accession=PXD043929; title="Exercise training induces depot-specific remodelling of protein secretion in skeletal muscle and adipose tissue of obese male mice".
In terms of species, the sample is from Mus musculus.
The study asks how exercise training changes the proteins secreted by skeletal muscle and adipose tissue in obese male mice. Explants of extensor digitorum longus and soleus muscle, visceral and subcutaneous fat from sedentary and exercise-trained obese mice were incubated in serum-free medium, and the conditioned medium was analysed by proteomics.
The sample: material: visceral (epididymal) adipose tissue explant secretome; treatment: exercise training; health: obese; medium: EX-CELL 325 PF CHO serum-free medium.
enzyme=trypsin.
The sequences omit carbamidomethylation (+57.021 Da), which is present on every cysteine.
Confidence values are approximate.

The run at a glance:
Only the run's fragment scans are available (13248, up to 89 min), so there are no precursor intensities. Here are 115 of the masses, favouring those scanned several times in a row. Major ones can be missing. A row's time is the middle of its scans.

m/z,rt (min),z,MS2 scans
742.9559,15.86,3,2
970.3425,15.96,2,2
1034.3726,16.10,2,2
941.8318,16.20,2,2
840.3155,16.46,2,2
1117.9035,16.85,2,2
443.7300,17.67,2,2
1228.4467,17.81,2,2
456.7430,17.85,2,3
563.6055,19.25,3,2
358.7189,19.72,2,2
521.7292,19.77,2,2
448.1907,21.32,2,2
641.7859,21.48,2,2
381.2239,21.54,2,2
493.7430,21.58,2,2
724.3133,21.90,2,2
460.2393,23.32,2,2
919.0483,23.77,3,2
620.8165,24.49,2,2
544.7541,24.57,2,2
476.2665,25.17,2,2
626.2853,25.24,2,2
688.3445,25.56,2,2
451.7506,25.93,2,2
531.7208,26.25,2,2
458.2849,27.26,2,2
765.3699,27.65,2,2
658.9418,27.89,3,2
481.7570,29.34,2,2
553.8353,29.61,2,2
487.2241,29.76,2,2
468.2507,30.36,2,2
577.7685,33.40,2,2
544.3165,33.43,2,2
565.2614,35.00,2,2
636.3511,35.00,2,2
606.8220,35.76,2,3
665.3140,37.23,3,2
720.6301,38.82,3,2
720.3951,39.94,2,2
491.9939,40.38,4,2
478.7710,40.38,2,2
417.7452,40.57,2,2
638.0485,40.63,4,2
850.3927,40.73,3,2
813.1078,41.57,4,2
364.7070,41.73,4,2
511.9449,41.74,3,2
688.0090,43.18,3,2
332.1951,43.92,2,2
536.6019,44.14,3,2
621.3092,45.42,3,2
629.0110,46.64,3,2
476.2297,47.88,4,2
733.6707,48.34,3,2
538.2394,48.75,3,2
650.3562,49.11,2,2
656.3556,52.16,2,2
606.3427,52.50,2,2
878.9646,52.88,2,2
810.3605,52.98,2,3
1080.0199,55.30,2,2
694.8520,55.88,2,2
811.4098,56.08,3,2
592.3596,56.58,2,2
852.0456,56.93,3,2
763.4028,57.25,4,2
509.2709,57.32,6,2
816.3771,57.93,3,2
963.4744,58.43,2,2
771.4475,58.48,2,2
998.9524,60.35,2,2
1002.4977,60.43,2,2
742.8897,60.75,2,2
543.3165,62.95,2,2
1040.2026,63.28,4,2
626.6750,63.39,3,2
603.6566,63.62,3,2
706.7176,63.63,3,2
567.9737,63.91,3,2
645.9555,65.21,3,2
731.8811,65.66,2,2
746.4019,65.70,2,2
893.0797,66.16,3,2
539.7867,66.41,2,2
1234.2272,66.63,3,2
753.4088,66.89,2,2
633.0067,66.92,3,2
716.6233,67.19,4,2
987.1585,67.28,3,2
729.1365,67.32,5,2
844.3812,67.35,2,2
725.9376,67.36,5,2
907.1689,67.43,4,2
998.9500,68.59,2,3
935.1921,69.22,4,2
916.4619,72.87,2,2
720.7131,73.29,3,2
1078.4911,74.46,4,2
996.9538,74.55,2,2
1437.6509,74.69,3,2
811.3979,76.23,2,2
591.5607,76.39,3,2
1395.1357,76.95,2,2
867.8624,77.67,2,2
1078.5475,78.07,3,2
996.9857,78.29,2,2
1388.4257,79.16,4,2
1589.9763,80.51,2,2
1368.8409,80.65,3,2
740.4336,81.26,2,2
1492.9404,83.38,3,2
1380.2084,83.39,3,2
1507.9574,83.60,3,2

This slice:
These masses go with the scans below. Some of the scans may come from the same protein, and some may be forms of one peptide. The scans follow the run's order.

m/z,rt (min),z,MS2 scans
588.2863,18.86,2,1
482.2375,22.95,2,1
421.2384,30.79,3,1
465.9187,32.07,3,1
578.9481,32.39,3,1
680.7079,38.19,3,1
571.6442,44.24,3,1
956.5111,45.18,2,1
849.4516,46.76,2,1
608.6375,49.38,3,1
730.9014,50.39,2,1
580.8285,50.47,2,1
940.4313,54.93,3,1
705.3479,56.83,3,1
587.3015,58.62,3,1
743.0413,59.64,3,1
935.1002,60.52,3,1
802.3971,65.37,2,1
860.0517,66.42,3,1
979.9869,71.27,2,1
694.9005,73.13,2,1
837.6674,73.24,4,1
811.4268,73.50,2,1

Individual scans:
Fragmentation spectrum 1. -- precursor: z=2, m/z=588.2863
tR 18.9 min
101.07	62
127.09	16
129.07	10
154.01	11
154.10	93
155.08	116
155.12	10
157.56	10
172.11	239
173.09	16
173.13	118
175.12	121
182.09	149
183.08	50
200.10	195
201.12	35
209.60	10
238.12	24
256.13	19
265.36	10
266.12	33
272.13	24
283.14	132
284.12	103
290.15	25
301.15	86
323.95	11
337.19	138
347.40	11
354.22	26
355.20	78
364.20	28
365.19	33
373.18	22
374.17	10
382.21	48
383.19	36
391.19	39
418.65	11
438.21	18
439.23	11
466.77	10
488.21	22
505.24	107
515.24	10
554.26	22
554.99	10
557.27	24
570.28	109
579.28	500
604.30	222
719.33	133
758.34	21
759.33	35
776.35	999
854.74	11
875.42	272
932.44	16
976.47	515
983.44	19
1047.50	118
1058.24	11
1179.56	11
Matched peaks:
- y1 +R, 175.12
- y2 +D, 290.15
- y3 +T, 391.19
- y4 +N, 505.24
- y5 +V, 604.30
- y6 +D, 719.33
- y7 +G, 776.35
- y8 +V, 875.42
- y8 2+, 438.21
- y9 +T, 976.47
- y10 +A, 1047.50
- b2 +QA, 200.10
- b3 +T, 301.15
- y3-NH3, 374.17
- y4-NH3, 488.21
- y7-H2O, 758.34
- y7-NH3, 759.33
- b2-H2O, 182.09
- b2-NH3, 183.08
- b3-H2O, 283.14
- b3-NH3, 284.12
- b4-H2O, 382.21
- b4-NH3, 383.19
- b5-H2O, 439.23
- b6-H2O, 554.26
- b10-H2O, 983.44
- a1, 101.07
- a2, 172.11
- prec-H2O 2+, 579.28
- int(AT-H2O), 155.08
- int(AT), 173.09
- int(TV-CO), 173.13
- int(TV), 201.12
- int(VGD), 272.13
Candidates: {"QATVGDVNTDR": "99%"}

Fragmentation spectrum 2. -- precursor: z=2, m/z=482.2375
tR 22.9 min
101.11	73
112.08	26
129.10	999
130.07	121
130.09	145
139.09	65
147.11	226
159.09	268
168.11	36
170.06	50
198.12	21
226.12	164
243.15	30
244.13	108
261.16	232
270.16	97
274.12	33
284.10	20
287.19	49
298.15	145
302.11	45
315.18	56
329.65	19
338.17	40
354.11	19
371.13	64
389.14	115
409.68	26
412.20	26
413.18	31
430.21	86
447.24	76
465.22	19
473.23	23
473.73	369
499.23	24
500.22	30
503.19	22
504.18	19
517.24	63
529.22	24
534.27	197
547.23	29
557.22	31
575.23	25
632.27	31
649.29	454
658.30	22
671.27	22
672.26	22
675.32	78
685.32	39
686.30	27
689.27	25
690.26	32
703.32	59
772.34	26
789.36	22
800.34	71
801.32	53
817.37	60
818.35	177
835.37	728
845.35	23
Matched peaks:
- y1 +K, 147.11
- y2 +N, 261.16
- y3 +W, 447.24
- y4 +S, 534.27
- y5 +D, 649.29
- y6 +W, 835.37
- b2 +KW, 315.18
- b3 +D, 430.21
- b4 +S, 517.24
- b5 +W, 703.32
- b6 +N, 817.37
- y1-H2O, 129.10
- y1-NH3, 130.09
- y2-H2O, 243.15
- y2-NH3, 244.13
- y5-NH3, 632.27
- y6-NH3, 818.35
- y6-NH3 2+, 409.68
- b2-NH3, 298.15
- b3-H2O, 412.20
- b3-NH3, 413.18
- b4-H2O, 499.23
- b4-NH3, 500.22
- b5-NH3, 686.30
- b6-NH3, 800.34
- a1, 101.11
- a2, 287.19
- a5, 675.32
- a6, 789.36
- prec-NH3 2+, 473.73
- int(SW), 274.12
- int(WD), 302.11
- int(WDS-H2O), 371.13
- int(WDS), 389.14
- int(DSWN), 503.19
- int(WDSW), 575.23
- imm W, 159.09
Candidates: {"KWDSWNK": "99%"}

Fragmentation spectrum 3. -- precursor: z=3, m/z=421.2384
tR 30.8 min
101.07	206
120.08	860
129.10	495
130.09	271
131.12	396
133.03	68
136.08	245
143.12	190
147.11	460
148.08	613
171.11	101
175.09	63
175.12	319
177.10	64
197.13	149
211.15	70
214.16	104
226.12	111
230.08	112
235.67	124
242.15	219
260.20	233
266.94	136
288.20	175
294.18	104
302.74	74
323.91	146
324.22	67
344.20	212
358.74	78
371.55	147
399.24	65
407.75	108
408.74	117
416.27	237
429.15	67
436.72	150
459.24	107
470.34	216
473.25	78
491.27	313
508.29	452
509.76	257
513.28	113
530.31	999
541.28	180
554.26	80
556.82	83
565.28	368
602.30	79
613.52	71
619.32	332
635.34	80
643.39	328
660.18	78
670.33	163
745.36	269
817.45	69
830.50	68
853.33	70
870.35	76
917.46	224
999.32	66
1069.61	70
Matched peaks:
- y1 +R, 175.12
- y2 +L, 288.20
- y3 +Q, 416.27
- y4 +N, 530.31
- y5 +L, 643.39
- b4, 344.20
- b5 +F, 491.27
- b6 +Q, 619.32
- y3-NH3, 399.24
- y4-NH3, 513.28
- b5-H2O, 473.25
- b6-NH3, 602.30
- imm Q, 101.07
- imm F, 120.08
Candidates: {"KGTGFQLNQLR": "99%"}

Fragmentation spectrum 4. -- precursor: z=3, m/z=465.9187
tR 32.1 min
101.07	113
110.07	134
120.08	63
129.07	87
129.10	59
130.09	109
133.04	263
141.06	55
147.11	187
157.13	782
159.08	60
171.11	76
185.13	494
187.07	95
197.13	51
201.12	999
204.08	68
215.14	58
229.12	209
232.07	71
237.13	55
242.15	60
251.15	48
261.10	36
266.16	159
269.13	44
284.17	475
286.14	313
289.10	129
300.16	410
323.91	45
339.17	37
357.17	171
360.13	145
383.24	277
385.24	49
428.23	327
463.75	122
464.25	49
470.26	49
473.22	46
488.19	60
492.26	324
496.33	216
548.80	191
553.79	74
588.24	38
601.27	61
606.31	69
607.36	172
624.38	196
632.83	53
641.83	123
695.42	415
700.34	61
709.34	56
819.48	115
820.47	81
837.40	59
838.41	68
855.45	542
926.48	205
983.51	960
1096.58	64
Matched peaks:
- y1 +K, 147.11
- y2 +H, 284.17
- y3 +V, 383.24
- y4 +I, 496.33
- y5 +Q, 624.38
- y6 +A, 695.42
- y7 +C, 855.45
- y7 2+, 428.23
- y8 +A, 926.48
- y9 +G, 983.51
- y9 2+, 492.26
- y10 2+ +I, 548.80
- y11 2+ +D, 606.31
- y12 2+ +A, 641.83
- b2 +LA, 185.13
- b3 +D, 300.16
- b5 +IG, 470.26
- y1-H2O, 129.10
- y1-NH3, 130.09
- y2-H2O, 266.16
- y5-NH3, 607.36
- a2, 157.13
- int(GA), 129.07
- int(AD-CO), 159.08
- int(IG), 171.11
- int(AD), 187.07
- int(DI-CO), 201.12
- int(AC-CO), 204.08
- int(DI), 229.12
- int(AC), 232.07
- int(VH), 237.13
- int(QI), 242.15
- int(DIG), 286.14
- int(GAC), 289.10
- int(ADIG), 357.17
- int(CAQ), 360.13
- int(CAQI), 473.22
- imm Q, 101.07
- imm H, 110.07
- imm C(cam), 133.04
Candidates: {"LADIGACAQIVHK": "99%"}

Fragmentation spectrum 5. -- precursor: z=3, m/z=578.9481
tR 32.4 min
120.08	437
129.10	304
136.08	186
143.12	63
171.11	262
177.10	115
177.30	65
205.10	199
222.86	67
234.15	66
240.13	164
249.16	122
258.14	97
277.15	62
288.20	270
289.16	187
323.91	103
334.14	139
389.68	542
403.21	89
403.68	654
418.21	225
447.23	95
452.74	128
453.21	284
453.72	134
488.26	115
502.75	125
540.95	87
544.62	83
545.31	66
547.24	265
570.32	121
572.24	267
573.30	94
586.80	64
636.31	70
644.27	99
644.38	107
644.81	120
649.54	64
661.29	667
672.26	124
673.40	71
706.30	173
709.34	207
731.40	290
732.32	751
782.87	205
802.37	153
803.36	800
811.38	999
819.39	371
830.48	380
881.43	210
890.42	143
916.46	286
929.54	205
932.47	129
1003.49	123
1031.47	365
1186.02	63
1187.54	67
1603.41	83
Matched peaks:
- y2 +NR, 289.16
- y3 +E, 418.21
- y4 +E, 547.24
- y5 +N, 661.29
- y6 +A, 732.32
- y7 +A, 803.36
- y8 +I, 916.46
- y9 +D, 1031.47
- y11 2+ +EK, 644.81
- y12 2+ +E, 709.34
- y13 2+ +F, 782.87
- y14 2+ +G, 811.38
- b2 +IG, 171.11
- b4 +FE, 447.23
- b7 +EKD, 819.39
- b8 +I, 932.47
- b9 +A, 1003.49
- y5-NH3, 644.27
- b7-NH3, 802.37
- a2, 143.12
- int(GF-CO), 177.10
- int(GF), 205.10
- int(EK-H2O), 240.13
- int(EK), 258.14
- int(GFE), 334.14
- imm F, 120.08
Candidates: {"IGFEEKDIAANEENR": "99%"}

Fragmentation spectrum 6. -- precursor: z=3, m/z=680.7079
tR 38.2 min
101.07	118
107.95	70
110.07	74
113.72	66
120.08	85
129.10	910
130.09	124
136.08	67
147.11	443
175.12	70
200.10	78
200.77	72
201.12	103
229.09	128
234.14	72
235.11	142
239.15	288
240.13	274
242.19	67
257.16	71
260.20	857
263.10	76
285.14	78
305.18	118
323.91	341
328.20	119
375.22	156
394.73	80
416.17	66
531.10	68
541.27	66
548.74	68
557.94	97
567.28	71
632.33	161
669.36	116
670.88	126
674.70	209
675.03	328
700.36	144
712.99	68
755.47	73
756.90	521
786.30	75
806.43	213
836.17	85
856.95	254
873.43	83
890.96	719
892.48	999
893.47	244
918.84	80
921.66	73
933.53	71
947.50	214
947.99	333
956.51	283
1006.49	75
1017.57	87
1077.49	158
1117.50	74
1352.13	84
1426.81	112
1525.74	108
Matched peaks:
- y1 +K, 147.11
- y2 +L, 260.20
- y3 +D, 375.22
- y7, 755.47
- y12 2+, 670.88
- y14 2+ +GD, 756.90
- y15 2+ +V, 806.43
- y16 2+ +T, 856.95
- y17 2+ +A, 892.48
- y18 2+ +Q, 956.51
- b2 +KQ, 257.16
- b3 +A, 328.20
- b7, 700.36
- b17 2+, 890.96
- b18 2+ +L, 947.50
- y1-H2O, 129.10
- y1-NH3, 130.09
- y2-H2O, 242.19
- y18-NH3 2+, 947.99
- b2-H2O, 239.15
- b2-NH3, 240.13
- b2-H2O 2+, 120.08
- prec-H2O 3+, 674.70
- prec-NH3 3+, 675.03
- int(QA), 200.10
- int(TV), 201.12
- imm Q, 101.07
Candidates: {"KQATVGDVNTDRPGLLDLK": "99%"}

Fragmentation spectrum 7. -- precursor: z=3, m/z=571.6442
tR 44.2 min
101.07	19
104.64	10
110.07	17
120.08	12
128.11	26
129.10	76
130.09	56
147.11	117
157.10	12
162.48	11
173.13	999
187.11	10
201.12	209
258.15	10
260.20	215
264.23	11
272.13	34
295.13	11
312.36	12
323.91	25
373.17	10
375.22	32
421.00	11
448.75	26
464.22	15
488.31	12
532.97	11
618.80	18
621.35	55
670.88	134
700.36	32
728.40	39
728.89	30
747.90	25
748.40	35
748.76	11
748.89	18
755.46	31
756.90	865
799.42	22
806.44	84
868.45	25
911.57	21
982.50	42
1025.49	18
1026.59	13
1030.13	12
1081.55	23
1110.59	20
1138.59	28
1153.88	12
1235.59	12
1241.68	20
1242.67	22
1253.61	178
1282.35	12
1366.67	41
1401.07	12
Relative to scan 6, this peptide measures about 327.19 Da lighter. Recurring here: that scan's y1, y2, y3, y7, y12 2+, y14 2+ and y15 2+. Shifted by that mass: that scan's b7 to 373.17 (b4 here).
Matched peaks:
- y1 +K, 147.11
- y2 +L, 260.20
- y3 +D, 375.22
- y4 +L, 488.31
- y7 +PGL, 755.46
- y8 +R, 911.57
- y9 +D, 1026.59
- y11 +NT, 1241.68
- y11 2+, 621.35
- y12 2+ +V, 670.88
- y13 2+ +D, 728.40
- y14 2+ +G, 756.90
- y15 2+ +V, 806.44
- b2 +TV, 201.12
- b3 +G, 258.15
- b4 +D, 373.17
- y1-H2O, 129.10
- y1-NH3, 130.09
- y14-H2O 2+, 747.90
- y14-NH3 2+, 748.40
- a2, 173.13
- int(VG), 157.10
- int(VGD), 272.13
- y11 isotope, 1242.67
Candidates: {"TVGDVNTDRPGLLDLK": "99%"}

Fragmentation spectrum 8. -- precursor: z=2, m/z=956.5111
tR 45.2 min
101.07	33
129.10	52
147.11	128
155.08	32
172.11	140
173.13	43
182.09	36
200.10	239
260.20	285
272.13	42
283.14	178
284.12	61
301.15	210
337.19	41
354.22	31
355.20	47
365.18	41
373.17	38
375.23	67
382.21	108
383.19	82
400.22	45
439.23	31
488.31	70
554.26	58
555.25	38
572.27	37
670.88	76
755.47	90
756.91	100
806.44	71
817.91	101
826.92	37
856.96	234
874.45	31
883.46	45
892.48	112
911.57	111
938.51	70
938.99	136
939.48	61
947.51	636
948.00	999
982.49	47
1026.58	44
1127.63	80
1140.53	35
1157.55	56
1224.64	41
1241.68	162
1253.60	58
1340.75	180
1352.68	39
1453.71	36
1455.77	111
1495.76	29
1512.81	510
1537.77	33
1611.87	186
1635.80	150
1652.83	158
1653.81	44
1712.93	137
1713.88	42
Relative to scan 6, this peptide measures about 128.09 Da lighter. Recurring here: scan 6's y2, y3, y7, y12 2+, y14 2+, y15 2+, y16 2+ and y17 2+. Shifted by that mass, divided by the ion's charge: that scan's b3 to 200.10 (b2 here), b7 to 572.27 (b6 here), b17 2+ to 826.92 (b16 2+ here), b18 2+ to 883.46 (b17 2+ here).
Matched peaks:
- y1 +K, 147.11
- y2 +L, 260.20
- y3 +D, 375.23
- y4 +L, 488.31
- y7 +PGL, 755.47
- y8 +R, 911.57
- y9 +D, 1026.58
- y10 +T, 1127.63
- y11 +N, 1241.68
- y12 +V, 1340.75
- y12 2+, 670.88
- y13 +D, 1455.77
- y14 +G, 1512.81
- y14 2+, 756.91
- y15 +V, 1611.87
- y15 2+, 806.44
- y16 +T, 1712.93
- y16 2+, 856.96
- y17 2+ +A, 892.48
- b2 +QA, 200.10
- b3 +T, 301.15
- b4 +V, 400.22
- b6 +GD, 572.27
- b11, 1157.55
- b16, 1652.83
- b16 2+, 826.92
- b17 2+ +L, 883.46
- y1-H2O, 129.10
- y11-NH3, 1224.64
- y14-NH3, 1495.76
- b2-H2O, 182.09
- b3-H2O, 283.14
- b3-NH3, 284.12
- b4-H2O, 382.21
- b4-NH3, 383.19
- b5-H2O, 439.23
- b6-H2O, 554.26
- b6-NH3, 555.25
- b11-NH3, 1140.53
- b16-NH3, 1635.80
- b16-H2O 2+, 817.91
- b17-H2O 2+, 874.45
- a1, 101.07
- a2, 172.11
- prec-H2O 2+, 947.51
- prec-NH3 2+, 948.00
- int(PG), 155.08
- int(VGD), 272.13
- int(TVGD), 373.17
Candidates: {"QATVGDVNTDRPGLLDLK": "99%"}

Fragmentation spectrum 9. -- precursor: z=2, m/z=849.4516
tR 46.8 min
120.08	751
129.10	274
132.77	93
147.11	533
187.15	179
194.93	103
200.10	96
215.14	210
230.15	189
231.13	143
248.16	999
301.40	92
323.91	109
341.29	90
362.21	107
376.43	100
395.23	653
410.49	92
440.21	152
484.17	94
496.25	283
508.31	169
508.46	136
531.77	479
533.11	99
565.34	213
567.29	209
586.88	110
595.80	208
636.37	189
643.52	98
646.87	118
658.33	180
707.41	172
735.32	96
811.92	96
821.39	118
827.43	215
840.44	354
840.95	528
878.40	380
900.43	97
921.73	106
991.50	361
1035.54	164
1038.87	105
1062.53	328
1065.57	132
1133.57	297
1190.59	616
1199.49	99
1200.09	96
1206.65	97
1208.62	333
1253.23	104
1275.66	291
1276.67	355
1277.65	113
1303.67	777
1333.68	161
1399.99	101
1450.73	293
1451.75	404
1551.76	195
Matched peaks:
- y1 +K, 147.11
- y2 +T, 248.16
- y3 +F, 395.23
- y4 +L, 508.31
- y5 +G, 565.34
- y6 +A, 636.37
- y7 +A, 707.41
- b6, 658.33
- b7 +Y, 821.39
- b8 +G, 878.40
- b9 +L, 991.50
- b9 2+, 496.25
- b10 +A, 1062.53
- b10 2+, 531.77
- b11 +A, 1133.57
- b11 2+, 567.29
- b12 +G, 1190.59
- b12 2+, 595.80
- b13 +L, 1303.67
- b14 +F, 1450.73
- b15 +T, 1551.76
- y1-H2O, 129.10
- y2-H2O, 230.15
- y2-NH3, 231.13
- prec-H2O 2+, 840.44
- prec-NH3 2+, 840.95
- int(AAG), 200.10
- int(LFT), 362.21
- imm F, 120.08
Candidates: {"RANNTTYGLAAGLFTK": "99%"}

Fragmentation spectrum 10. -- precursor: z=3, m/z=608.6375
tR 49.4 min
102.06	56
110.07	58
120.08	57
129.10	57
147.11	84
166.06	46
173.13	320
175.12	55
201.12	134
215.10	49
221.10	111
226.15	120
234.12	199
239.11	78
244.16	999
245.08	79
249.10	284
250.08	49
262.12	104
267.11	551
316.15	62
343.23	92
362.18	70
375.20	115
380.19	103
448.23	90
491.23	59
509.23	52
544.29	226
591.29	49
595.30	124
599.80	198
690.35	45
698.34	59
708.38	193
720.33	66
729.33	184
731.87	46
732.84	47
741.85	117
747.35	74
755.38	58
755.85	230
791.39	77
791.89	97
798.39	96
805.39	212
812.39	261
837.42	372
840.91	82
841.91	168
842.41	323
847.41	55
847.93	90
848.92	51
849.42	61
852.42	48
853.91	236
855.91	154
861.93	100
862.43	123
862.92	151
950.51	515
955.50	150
Matched peaks: -
Candidates: not identified

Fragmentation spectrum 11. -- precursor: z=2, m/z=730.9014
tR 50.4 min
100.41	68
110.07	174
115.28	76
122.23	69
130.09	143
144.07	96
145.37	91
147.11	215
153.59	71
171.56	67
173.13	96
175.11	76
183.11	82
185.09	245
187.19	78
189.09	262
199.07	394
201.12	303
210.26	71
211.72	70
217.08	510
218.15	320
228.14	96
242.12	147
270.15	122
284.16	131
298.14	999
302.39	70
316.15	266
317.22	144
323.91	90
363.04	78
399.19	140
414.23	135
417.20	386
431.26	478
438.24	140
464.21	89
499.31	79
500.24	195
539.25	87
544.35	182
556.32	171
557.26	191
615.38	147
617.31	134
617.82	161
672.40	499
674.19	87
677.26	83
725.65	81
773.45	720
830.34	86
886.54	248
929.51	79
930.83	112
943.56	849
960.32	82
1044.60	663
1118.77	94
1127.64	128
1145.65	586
Matched peaks:
- y1 +K, 147.11
- y2 +A, 218.15
- y3 +V, 317.22
- y4 +N, 431.26
- y5 +L, 544.35
- y6 +A, 615.38
- y7 +G, 672.40
- y8 +T, 773.45
- y9 +L, 886.54
- y10 +G, 943.56
- y11 +T, 1044.60
- y12 +T, 1145.65
- b2 +DT, 217.08
- b3 +V, 316.15
- b4 +T, 417.20
- y1-NH3, 130.09
- y2-NH3, 201.12
- y4-NH3, 414.23
- y12-H2O, 1127.64
- b2-H2O, 199.07
- b3-H2O, 298.14
- b4-H2O, 399.19
- b5-H2O, 500.24
- b6-H2O, 557.26
- a2, 189.09
- int(LN), 228.14
Candidates: {"DTVTTGLTGALNVAK": "50%", "DTVTTGLTGAINVAK": "50%"}
The sequence fits with Ile and with Leu.

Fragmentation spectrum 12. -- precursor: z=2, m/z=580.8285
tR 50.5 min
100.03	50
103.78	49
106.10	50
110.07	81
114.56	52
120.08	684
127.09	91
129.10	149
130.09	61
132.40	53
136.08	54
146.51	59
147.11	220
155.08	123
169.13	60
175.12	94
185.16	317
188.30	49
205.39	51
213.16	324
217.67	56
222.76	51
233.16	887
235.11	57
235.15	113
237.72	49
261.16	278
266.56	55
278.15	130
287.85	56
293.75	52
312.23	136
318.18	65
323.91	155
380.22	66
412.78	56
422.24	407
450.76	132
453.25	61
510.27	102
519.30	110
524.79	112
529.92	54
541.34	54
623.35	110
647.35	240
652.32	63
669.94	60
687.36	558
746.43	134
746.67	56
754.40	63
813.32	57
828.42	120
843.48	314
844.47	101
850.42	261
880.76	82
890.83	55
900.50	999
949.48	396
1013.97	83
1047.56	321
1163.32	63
Matched peaks:
- y1 +K, 147.11
- y2 +M, 278.15
- y4 +QI, 519.30
- y5 +Q, 647.35
- y6 +V, 746.43
- y7 +P, 843.48
- y7 2+, 422.24
- y8 +G, 900.50
- y8 2+, 450.76
- y9 +F, 1047.56
- b2 +IF, 261.16
- b3 +G, 318.18
- y1-H2O, 129.10
- y1-NH3, 130.09
- a2, 233.16
- int(GP-CO), 127.09
- int(GP), 155.08
- imm F, 120.08
Candidates: {"IFGPVQQIMK": "99%"}

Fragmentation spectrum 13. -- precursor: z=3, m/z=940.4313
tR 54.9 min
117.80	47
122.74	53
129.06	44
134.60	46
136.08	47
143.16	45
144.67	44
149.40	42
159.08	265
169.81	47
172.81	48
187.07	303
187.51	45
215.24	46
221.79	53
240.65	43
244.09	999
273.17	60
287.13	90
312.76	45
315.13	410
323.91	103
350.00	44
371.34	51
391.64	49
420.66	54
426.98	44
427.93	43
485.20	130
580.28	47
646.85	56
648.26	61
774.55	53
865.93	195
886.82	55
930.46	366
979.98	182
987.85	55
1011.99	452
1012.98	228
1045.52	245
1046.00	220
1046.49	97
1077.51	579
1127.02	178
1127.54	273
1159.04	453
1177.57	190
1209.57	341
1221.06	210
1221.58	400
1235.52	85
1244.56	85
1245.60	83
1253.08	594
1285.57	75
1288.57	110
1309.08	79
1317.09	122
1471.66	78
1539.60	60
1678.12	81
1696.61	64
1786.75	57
Matched peaks:
- y14 2+, 865.93
- y15 2+ +E, 930.46
- y16 2+ +Y, 1011.99
- y17 2+ +M, 1077.51
- y18 2+ +Y, 1159.04
- y19 2+ +T, 1209.57
- y20 2+ +S, 1253.08
- b2 +DA, 187.07
- b3 +G, 244.09
- b4 +A, 315.13
- b22 2+, 1288.57
- y19-CH4SO 2+, 1177.57
- y20-NH3 2+, 1244.56
- b6-H2O, 485.20
- b7-H2O, 648.26
- a2, 159.08
- a4, 287.13
- int(AG), 129.06
- imm Y, 136.08
Candidates: {"DAGASTYMYEFEYRPSFVSAM[Oxidation]RPK": "90%"}

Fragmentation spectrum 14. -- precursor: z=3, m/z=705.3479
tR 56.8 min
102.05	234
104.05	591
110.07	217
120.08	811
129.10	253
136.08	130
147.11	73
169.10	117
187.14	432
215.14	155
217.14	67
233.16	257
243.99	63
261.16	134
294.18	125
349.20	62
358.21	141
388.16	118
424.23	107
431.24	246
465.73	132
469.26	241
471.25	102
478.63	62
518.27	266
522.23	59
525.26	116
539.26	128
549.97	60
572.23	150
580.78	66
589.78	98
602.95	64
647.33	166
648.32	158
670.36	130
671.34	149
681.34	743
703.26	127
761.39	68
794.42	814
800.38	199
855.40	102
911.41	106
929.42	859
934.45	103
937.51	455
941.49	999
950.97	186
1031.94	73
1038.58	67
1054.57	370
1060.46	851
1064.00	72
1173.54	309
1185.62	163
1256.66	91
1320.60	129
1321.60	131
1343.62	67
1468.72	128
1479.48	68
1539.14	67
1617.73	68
Matched peaks:
- y1 +K, 147.11
- y2 +F, 294.18
- y3 +H, 431.24
- y4 +S, 518.27
- y5 +Y, 681.34
- y6 +I, 794.42
- y7 +F, 941.49
- y7 2+, 471.25
- y8 +L, 1054.57
- y9 +M, 1185.62
- b3 +KTQ, 358.21
- b6 +PTD, 671.34
- b7 +E, 800.38
- b8 +E, 929.42
- b9 +M, 1060.46
- b10 +L, 1173.54
- y1-H2O, 129.10
- y15-NH3 2+, 934.45
- b8-H2O, 911.41
- int(LF-CO), 233.16
- int(LF), 261.16
- int(YSH), 388.16
- int(PTDEE), 572.23
- int(PTDEEM), 703.26
- imm E, 102.05
- imm M, 104.05
- imm H, 110.07
- imm F, 120.08
- imm Y, 136.08
Candidates: {"KTQPTDEEMLFIYSHFK": "99%"}

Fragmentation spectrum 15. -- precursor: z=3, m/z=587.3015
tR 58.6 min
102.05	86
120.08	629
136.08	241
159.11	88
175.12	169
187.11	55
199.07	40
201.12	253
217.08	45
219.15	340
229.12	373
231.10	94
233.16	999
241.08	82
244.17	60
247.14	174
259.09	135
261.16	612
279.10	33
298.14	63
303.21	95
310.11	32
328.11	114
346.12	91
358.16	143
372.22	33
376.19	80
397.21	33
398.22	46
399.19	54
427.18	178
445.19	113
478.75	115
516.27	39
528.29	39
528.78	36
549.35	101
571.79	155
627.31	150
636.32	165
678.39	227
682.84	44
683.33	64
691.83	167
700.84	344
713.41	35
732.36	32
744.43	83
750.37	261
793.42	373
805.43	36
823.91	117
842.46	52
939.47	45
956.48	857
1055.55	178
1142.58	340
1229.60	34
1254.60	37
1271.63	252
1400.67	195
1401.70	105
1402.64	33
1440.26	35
Matched peaks:
- y1 +R, 175.12
- y2 +K, 303.21
- y4 +FV, 549.35
- y5 +E, 678.39
- y6 +D, 793.42
- y6 2+, 397.21
- y7 +Y, 956.48
- y7 2+, 478.75
- y8 +V, 1055.55
- y9 +S, 1142.58
- y9 2+, 571.79
- y10 +E, 1271.63
- y10 2+, 636.32
- y11 +E, 1400.67
- y11 2+, 700.84
- y12 2+ +V, 750.37
- y13 2+ +F, 823.91
- b2 +IF, 261.16
- y10-NH3, 1254.60
- y10-H2O 2+, 627.31
- y11-H2O 2+, 691.83
- a2, 233.16
- int(SV-CO), 159.11
- int(SV), 187.11
- int(ES-H2O), 199.07
- int(VE-CO), 201.12
- int(ES), 217.08
- int(FV-CO), 219.15
- int(VE), 229.12
- int(EE-CO), 231.10
- int(EE-H2O), 241.08
- int(FV), 247.14
- int(EE), 259.09
- int(YD), 279.10
- int(EES-H2O), 328.11
- int(EES), 346.12
- int(VEE), 358.16
- int(FVE), 376.19
- int(VEES), 445.19
- imm E, 102.05
- imm F, 120.08
- imm Y, 136.08
Candidates: {"IFVEESVYDEFVKR": "99%"}

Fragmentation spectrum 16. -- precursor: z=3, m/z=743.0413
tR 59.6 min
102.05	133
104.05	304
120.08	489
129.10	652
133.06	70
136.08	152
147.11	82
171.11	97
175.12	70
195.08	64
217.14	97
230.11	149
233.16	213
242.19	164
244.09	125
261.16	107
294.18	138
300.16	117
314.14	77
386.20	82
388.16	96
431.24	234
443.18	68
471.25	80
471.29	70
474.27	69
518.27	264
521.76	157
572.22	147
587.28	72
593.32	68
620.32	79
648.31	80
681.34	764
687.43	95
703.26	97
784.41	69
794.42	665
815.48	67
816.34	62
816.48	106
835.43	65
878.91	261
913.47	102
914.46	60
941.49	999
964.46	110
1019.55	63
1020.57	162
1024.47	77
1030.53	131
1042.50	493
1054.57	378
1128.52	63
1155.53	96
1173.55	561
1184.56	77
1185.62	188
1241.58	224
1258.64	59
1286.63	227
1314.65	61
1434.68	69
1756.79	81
Against scan 14, the neutral mass is about 113.08 Da heavier. Recurring here: scan 14's y3, y4, y5, y6, y7, y7 2+, y8 and y9. Moved by the same mass: scan 14's b3 to 471.29 (b4 here), b6 to 784.41 (b7 here), b7 to 913.47 (b8 here), b8 to 1042.50 (b9 here), b9 to 1173.55 (b10 here).
Matched peaks:
- y1 +K, 147.11
- y2 +F, 294.18
- y3 +H, 431.24
- y4 +S, 518.27
- y5 +Y, 681.34
- y6 +I, 794.42
- y7 +F, 941.49
- y7 2+, 471.25
- y8 +L, 1054.57
- y9 +M, 1185.62
- y9 2+, 593.32
- y10 +E, 1314.65
- y14 2+, 878.91
- b2 +LK, 242.19
- b4 +TQ, 471.29
- b7 +PTD, 784.41
- b8 +E, 913.47
- b9 +E, 1042.50
- b9 2+, 521.76
- b10 +M, 1173.55
- b10 2+, 587.28
- b11 +L, 1286.63
- y1-H2O, 129.10
- b10-H2O, 1155.53
- a11, 1258.64
- int(TQ), 230.11
- int(LF-CO), 233.16
- int(LF), 261.16
- int(PTD), 314.14
- int(YSH), 388.16
- int(PTDE), 443.18
- int(PTDEE), 572.22
- int(PTDEEM), 703.26
- imm E, 102.05
- imm M, 104.05
- imm F, 120.08
- imm Y, 136.08
Candidates: {"LKTQPTDEEMLFIYSHFK": "99%"}

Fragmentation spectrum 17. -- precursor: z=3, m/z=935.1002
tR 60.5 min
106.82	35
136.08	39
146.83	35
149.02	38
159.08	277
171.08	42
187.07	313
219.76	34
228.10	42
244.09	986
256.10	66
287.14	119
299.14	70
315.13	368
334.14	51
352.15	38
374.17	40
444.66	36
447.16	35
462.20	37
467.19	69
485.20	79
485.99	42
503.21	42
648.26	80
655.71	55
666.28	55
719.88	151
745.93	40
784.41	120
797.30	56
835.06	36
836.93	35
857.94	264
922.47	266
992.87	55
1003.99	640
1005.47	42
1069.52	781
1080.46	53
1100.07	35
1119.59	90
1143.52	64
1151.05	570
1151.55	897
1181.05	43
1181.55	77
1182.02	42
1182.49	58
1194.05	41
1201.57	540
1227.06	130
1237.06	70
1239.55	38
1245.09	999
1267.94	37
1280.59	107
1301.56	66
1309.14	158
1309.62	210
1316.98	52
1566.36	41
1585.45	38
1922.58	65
Relative to scan 13, this peptide measures about 15.99 Da lighter. Shared peaks include that scan's b2, b3 and b4. Shifted by that mass, divided by the ion's charge: scan 13's y14 2+ to 857.94, y15 2+ to 922.47, y16 2+ to 1003.99, y17 2+ to 1069.52, y18 2+ to 1151.05.
Matched peaks:
- y10, 1119.59
- y12 2+ +YR, 719.88
- y13 2+ +E, 784.41
- y14 2+ +F, 857.94
- y15 2+ +E, 922.47
- y16 2+ +Y, 1003.99
- y17 2+ +M, 1069.52
- y18 2+ +Y, 1151.05
- y19 2+ +T, 1201.57
- y20 2+ +S, 1245.09
- y21 2+ +A, 1280.59
- b2 +DA, 187.07
- b3 +G, 244.09
- b4 +A, 315.13
- b6 +ST, 503.21
- b7 +Y, 666.28
- b6-H2O, 485.20
- b7-H2O, 648.26
- a2, 159.08
- a4, 287.14
- int(STY-H2O), 334.14
- int(STY), 352.15
- imm Y, 136.08
- y18 2+ isotope, 1151.55
Candidates: {"DAGASTYMYEFEYRPSFVSAMRPK": "99%"}

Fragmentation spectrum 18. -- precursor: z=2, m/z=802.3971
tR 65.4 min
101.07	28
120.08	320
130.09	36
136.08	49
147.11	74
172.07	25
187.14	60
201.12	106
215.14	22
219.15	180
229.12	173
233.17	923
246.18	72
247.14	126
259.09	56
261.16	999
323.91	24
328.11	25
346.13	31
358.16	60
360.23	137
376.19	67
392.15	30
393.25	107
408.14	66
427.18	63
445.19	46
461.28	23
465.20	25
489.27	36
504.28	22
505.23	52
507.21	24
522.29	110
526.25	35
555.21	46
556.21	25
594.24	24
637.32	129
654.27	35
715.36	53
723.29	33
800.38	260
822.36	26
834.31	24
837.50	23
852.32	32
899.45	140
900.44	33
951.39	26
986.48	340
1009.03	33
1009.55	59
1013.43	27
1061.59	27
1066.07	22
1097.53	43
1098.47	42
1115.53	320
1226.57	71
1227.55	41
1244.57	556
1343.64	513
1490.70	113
Compared with scan 15, this peptide measures about 156.10 Da lighter. Shared peaks include scan 15's b2. Shifted by that mass: that scan's y2 to 147.11 (y1 here), y4 to 393.25 (y3 here), y5 to 522.29 (y4 here), y6 to 637.32 (y5 here), y7 to 800.38 (y6 here).
Matched peaks:
- y1 +K, 147.11
- y2 +V, 246.18
- y3 +F, 393.25
- y4 +E, 522.29
- y5 +D, 637.32
- y6 +Y, 800.38
- y7 +V, 899.45
- y8 +S, 986.48
- y9 +E, 1115.53
- y10 +E, 1244.57
- y11 +V, 1343.64
- y12 +F, 1490.70
- b2 +IF, 261.16
- b3 +V, 360.23
- b4 +E, 489.27
- y1-NH3, 130.09
- y4-H2O, 504.28
- y9-H2O, 1097.53
- y10-H2O, 1226.57
- y10-NH3, 1227.55
- a2, 233.17
- a4, 461.28
- int(VE-CO), 201.12
- int(FV-CO), 219.15
- int(VE), 229.12
- int(FV), 247.14
- int(EE), 259.09
- int(EES-H2O), 328.11
- int(EES), 346.13
- int(VEE), 358.16
- int(FVE), 376.19
- int(DEF), 392.15
- int(YDE), 408.14
- int(VEES), 445.19
- int(SVYD), 465.20
- int(FVEE), 505.23
- int(VYDE), 507.21
- int(YDEF), 555.21
- imm F, 120.08
- imm Y, 136.08
Candidates: {"IFVEESVYDEFVK": "99%"}

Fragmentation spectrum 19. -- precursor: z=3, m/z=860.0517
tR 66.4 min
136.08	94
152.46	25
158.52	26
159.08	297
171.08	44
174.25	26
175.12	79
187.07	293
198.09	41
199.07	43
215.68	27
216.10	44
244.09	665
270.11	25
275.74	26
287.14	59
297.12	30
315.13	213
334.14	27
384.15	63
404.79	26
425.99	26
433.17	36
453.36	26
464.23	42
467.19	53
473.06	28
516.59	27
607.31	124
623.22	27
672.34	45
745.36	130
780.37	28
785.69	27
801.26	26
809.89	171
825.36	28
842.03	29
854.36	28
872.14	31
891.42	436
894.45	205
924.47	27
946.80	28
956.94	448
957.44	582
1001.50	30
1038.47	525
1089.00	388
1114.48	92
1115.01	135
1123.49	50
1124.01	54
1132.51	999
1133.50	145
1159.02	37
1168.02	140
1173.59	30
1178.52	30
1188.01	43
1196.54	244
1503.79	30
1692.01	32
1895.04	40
Against scan 17, this peptide measures about 225.15 Da lighter. Shared peaks include scan 17's b2, b3 and b4. Shifted by that mass, divided by the ion's charge: scan 17's y10 to 894.45 (y8 here), y12 2+ to 607.31 (y10 2+ here), y14 2+ to 745.36 (y12 2+ here), y15 2+ to 809.89 (y13 2+ here), y16 2+ to 891.42 (y14 2+ here).
Matched peaks:
- y1 +R, 175.12
- y4 +SAM, 464.23
- y8, 894.45
- y10 2+ +YR, 607.31
- y12 2+ +FE, 745.36
- y13 2+ +E, 809.89
- y14 2+ +Y, 891.42
- y15 2+ +M, 956.94
- y16 2+ +Y, 1038.47
- y17 2+ +T, 1089.00
- y18 2+ +S, 1132.51
- y19 2+ +A, 1168.02
- y20 2+ +G, 1196.54
- b2 +DA, 187.07
- b3 +G, 244.09
- b4 +A, 315.13
- y7-NH3, 780.37
- y18-NH3 2+, 1124.01
- y19-H2O 2+, 1159.02
- b4-H2O, 297.12
- b5-H2O, 384.15
- a2, 159.08
- a3, 216.10
- a4, 287.14
- imm Y, 136.08
- y15 2+ isotope, 957.44
Candidates: {"DAGASTYMYEFEYRPSFVSAMR": "99%"}

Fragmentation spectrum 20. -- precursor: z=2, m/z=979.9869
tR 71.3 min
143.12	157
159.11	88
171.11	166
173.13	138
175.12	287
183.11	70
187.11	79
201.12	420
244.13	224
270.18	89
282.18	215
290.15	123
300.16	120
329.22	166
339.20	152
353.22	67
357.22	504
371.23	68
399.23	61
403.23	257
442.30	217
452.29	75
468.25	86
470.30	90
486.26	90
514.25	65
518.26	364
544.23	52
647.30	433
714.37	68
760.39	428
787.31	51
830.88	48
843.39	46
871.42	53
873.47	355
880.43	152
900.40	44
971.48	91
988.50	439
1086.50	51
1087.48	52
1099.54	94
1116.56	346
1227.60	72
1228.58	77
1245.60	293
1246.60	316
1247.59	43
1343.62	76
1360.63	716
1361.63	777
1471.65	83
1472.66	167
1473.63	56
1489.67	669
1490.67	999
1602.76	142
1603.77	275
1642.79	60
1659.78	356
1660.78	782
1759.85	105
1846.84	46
Matched peaks:
- y1 +R, 175.12
- y2 +D, 290.15
- y3 +L, 403.23
- y4 +D, 518.26
- y5 +E, 647.30
- y6 +L, 760.39
- y7 +L, 873.47
- y8 +D, 988.50
- y9 +Q, 1116.56
- y10 +E, 1245.60
- y11 +D, 1360.63
- y12 +E, 1489.67
- y13 +L, 1602.76
- y14 +G, 1659.78
- b2 +LS, 201.12
- b4 +VG, 357.22
- b5 +L, 470.30
- b7 +ED, 714.37
- b10 +EQD, 1086.50
- y9-NH3, 1099.54
- y10-H2O, 1227.60
- y10-NH3, 1228.58
- y12-H2O, 1471.65
- y15-NH3 2+, 871.42
- b2-H2O, 183.11
- b3-H2O, 282.18
- b4-H2O, 339.20
- b5-H2O, 452.29
- a2, 173.13
- a4, 329.22
- a5, 442.30
- int(GL-CO), 143.12
- int(SV-CO), 159.11
- int(GL), 171.11
- int(SV), 187.11
- int(SVG), 244.13
- int(VGL), 270.18
- int(GLE), 300.16
- int(VGLE), 399.23
- y10 isotope, 1246.60
- y11 isotope, 1361.63
- y12 isotope, 1490.67
Candidates: {"LSVGLEDEQDLLEDLDR": "90%"}

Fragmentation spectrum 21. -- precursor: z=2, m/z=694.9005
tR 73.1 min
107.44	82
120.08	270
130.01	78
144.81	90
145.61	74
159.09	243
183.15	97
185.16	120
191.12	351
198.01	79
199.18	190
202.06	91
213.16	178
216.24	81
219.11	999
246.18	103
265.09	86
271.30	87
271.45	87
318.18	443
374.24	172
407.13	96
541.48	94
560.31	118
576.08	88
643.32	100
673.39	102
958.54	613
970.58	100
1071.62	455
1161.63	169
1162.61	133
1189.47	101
Matched peaks:
- y2 +VK, 246.18
- y3 +Q, 374.24
- y4 +W, 560.31
- y8, 958.54
- y9 +L, 1071.62
- b2 +FA, 219.11
- b3 +V, 318.18
- a2, 191.12
- int(VL-CO), 185.16
- int(VL), 213.16
- imm F, 120.08
- imm W, 159.09
Candidates: {"FAVLGLDLWQVK": "99%"}

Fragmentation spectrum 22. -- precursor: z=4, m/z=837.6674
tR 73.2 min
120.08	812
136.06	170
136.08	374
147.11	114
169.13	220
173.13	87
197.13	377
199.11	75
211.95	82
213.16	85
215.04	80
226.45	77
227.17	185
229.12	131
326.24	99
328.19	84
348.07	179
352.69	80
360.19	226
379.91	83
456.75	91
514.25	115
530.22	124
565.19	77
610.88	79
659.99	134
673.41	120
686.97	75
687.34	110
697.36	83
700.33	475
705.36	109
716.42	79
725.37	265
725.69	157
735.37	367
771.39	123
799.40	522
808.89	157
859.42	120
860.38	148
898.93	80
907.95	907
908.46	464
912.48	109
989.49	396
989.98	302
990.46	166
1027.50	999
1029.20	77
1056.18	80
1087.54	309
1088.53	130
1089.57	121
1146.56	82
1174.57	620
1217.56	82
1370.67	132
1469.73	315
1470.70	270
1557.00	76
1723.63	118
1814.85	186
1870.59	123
Matched peaks:
- y1 +K, 147.11
- y6, 716.42
- y12, 1469.73
- y12 2+, 735.37
- y13 2+ +F, 808.89
- y14 2+ +T, 859.42
- y15 2+ +P, 907.95
- y16 2+ +Y, 989.49
- y16 3+, 659.99
- y18 2+ +PV, 1087.54
- y18 3+, 725.37
- b4, 530.22
- b6 +GI, 700.33
- b7 +V, 799.40
- b8 +L, 912.48
- b8 2+, 456.75
- b9 +D, 1027.50
- b10 +F, 1174.57
- b12 +PV, 1370.67
- y15-H2O 2+, 898.93
- int(PV-CO), 169.13
- int(PV), 197.13
- int(PT), 199.11
- int(LI), 227.17
- int(LD), 229.12
- int(IVL), 326.24
- int(PVY), 360.19
- int(PVYPTF), 705.36
- imm F, 120.08
- imm Y, 136.08
Candidates: {"REEDGIVLDFPVYPTFPQDFHEVEDLIK": "90%"}

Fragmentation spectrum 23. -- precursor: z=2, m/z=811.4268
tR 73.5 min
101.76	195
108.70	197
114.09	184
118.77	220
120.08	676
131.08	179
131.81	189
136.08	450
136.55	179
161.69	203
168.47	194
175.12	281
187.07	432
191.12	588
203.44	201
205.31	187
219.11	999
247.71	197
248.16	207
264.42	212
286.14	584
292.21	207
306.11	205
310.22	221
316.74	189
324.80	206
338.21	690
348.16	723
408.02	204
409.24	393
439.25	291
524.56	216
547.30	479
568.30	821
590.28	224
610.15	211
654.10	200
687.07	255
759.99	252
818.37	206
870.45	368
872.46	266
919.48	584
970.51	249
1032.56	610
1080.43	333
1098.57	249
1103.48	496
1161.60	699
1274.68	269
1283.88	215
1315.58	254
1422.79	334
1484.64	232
Matched peaks:
- y2 +TK, 248.16
- y5 +GEL, 547.30
- y8 +SWV, 919.48
- y9 +L, 1032.56
- y10 +E, 1161.60
- y11 +L, 1274.68
- b2 +AF, 219.11
- b3 +E, 348.16
- b5 +LE, 590.28
- a2, 191.12
- int(VGE), 286.14
- imm F, 120.08
Candidates: {"AFELELSWVGELTK": "99%"}

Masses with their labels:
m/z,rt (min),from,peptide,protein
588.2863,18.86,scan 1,QATVGDVNTDR,Dbi
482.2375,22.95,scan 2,KWDSWNK,Dbi
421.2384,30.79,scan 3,KGTGFQLNQLR,Inhca
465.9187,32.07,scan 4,LADIGACAQIVHK,Cth
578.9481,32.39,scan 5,IGFEEKDIAANEENR,Sh3bgrl
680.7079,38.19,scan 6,KQATVGDVNTDRPGLLDLK,Dbi
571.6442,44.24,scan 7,TVGDVNTDRPGLLDLK,Dbi
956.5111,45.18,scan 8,QATVGDVNTDRPGLLDLK,Dbi
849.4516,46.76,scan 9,RANNTTYGLAAGLFTK,Aldh1a1
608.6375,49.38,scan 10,not assigned,-
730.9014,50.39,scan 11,DTVTTGLTGALNVAK (I or L uncertain),Plin4
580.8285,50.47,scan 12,IFGPVQQIMK,Aldh1a1 (or a close relative)
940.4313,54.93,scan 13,DAGASTYMYEFEYRPSFVSAM[Oxidation]RPK,Ces1d
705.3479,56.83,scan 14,KTQPTDEEMLFIYSHFK,Dbi
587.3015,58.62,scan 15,IFVEESVYDEFVKR,Aldh1a1
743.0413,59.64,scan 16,LKTQPTDEEMLFIYSHFK,Dbi
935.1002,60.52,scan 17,DAGASTYMYEFEYRPSFVSAMRPK,Ces1d
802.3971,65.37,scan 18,IFVEESVYDEFVK,Aldh1a1
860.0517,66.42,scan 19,DAGASTYMYEFEYRPSFVSAMR,Ces1d
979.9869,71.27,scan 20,LSVGLEDEQDLLEDLDR,Cth
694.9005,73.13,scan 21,FAVLGLDLWQVK,Calr
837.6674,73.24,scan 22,REEDGIVLDFPVYPTFPQDFHEVEDLIK,Pbld2
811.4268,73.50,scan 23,AFELELSWVGELTK,Psma3

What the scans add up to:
- Scans 1, 2, 6, 7, 8, 14 and 16: 7 peptides of Acyl-CoA-binding protein (Dbi, P31786). These scans cover residues 16-51 and 55-61 of its 87 residues.
- Scans 4 and 20: 2 peptides of Cystathionine gamma-lyase (Cth, Q8VCN5). These scans cover residues 165-177 and 375-391 of its 398 residues.
- Scans 9, 12, 15 and 18: 4 peptides of Aldehyde dehydrogenase 1A1 (Aldh1a1, P24549). These scans cover residues 309-322, 401-410 and 420-435 of its 501 residues. 1 of the peptides could also come from a close relative.
- Scans 13, 17 and 19: 2 peptides of Carboxylesterase 1D (Ces1d, Q8VCT4). These scans cover residues 437-460 of its 565 residues.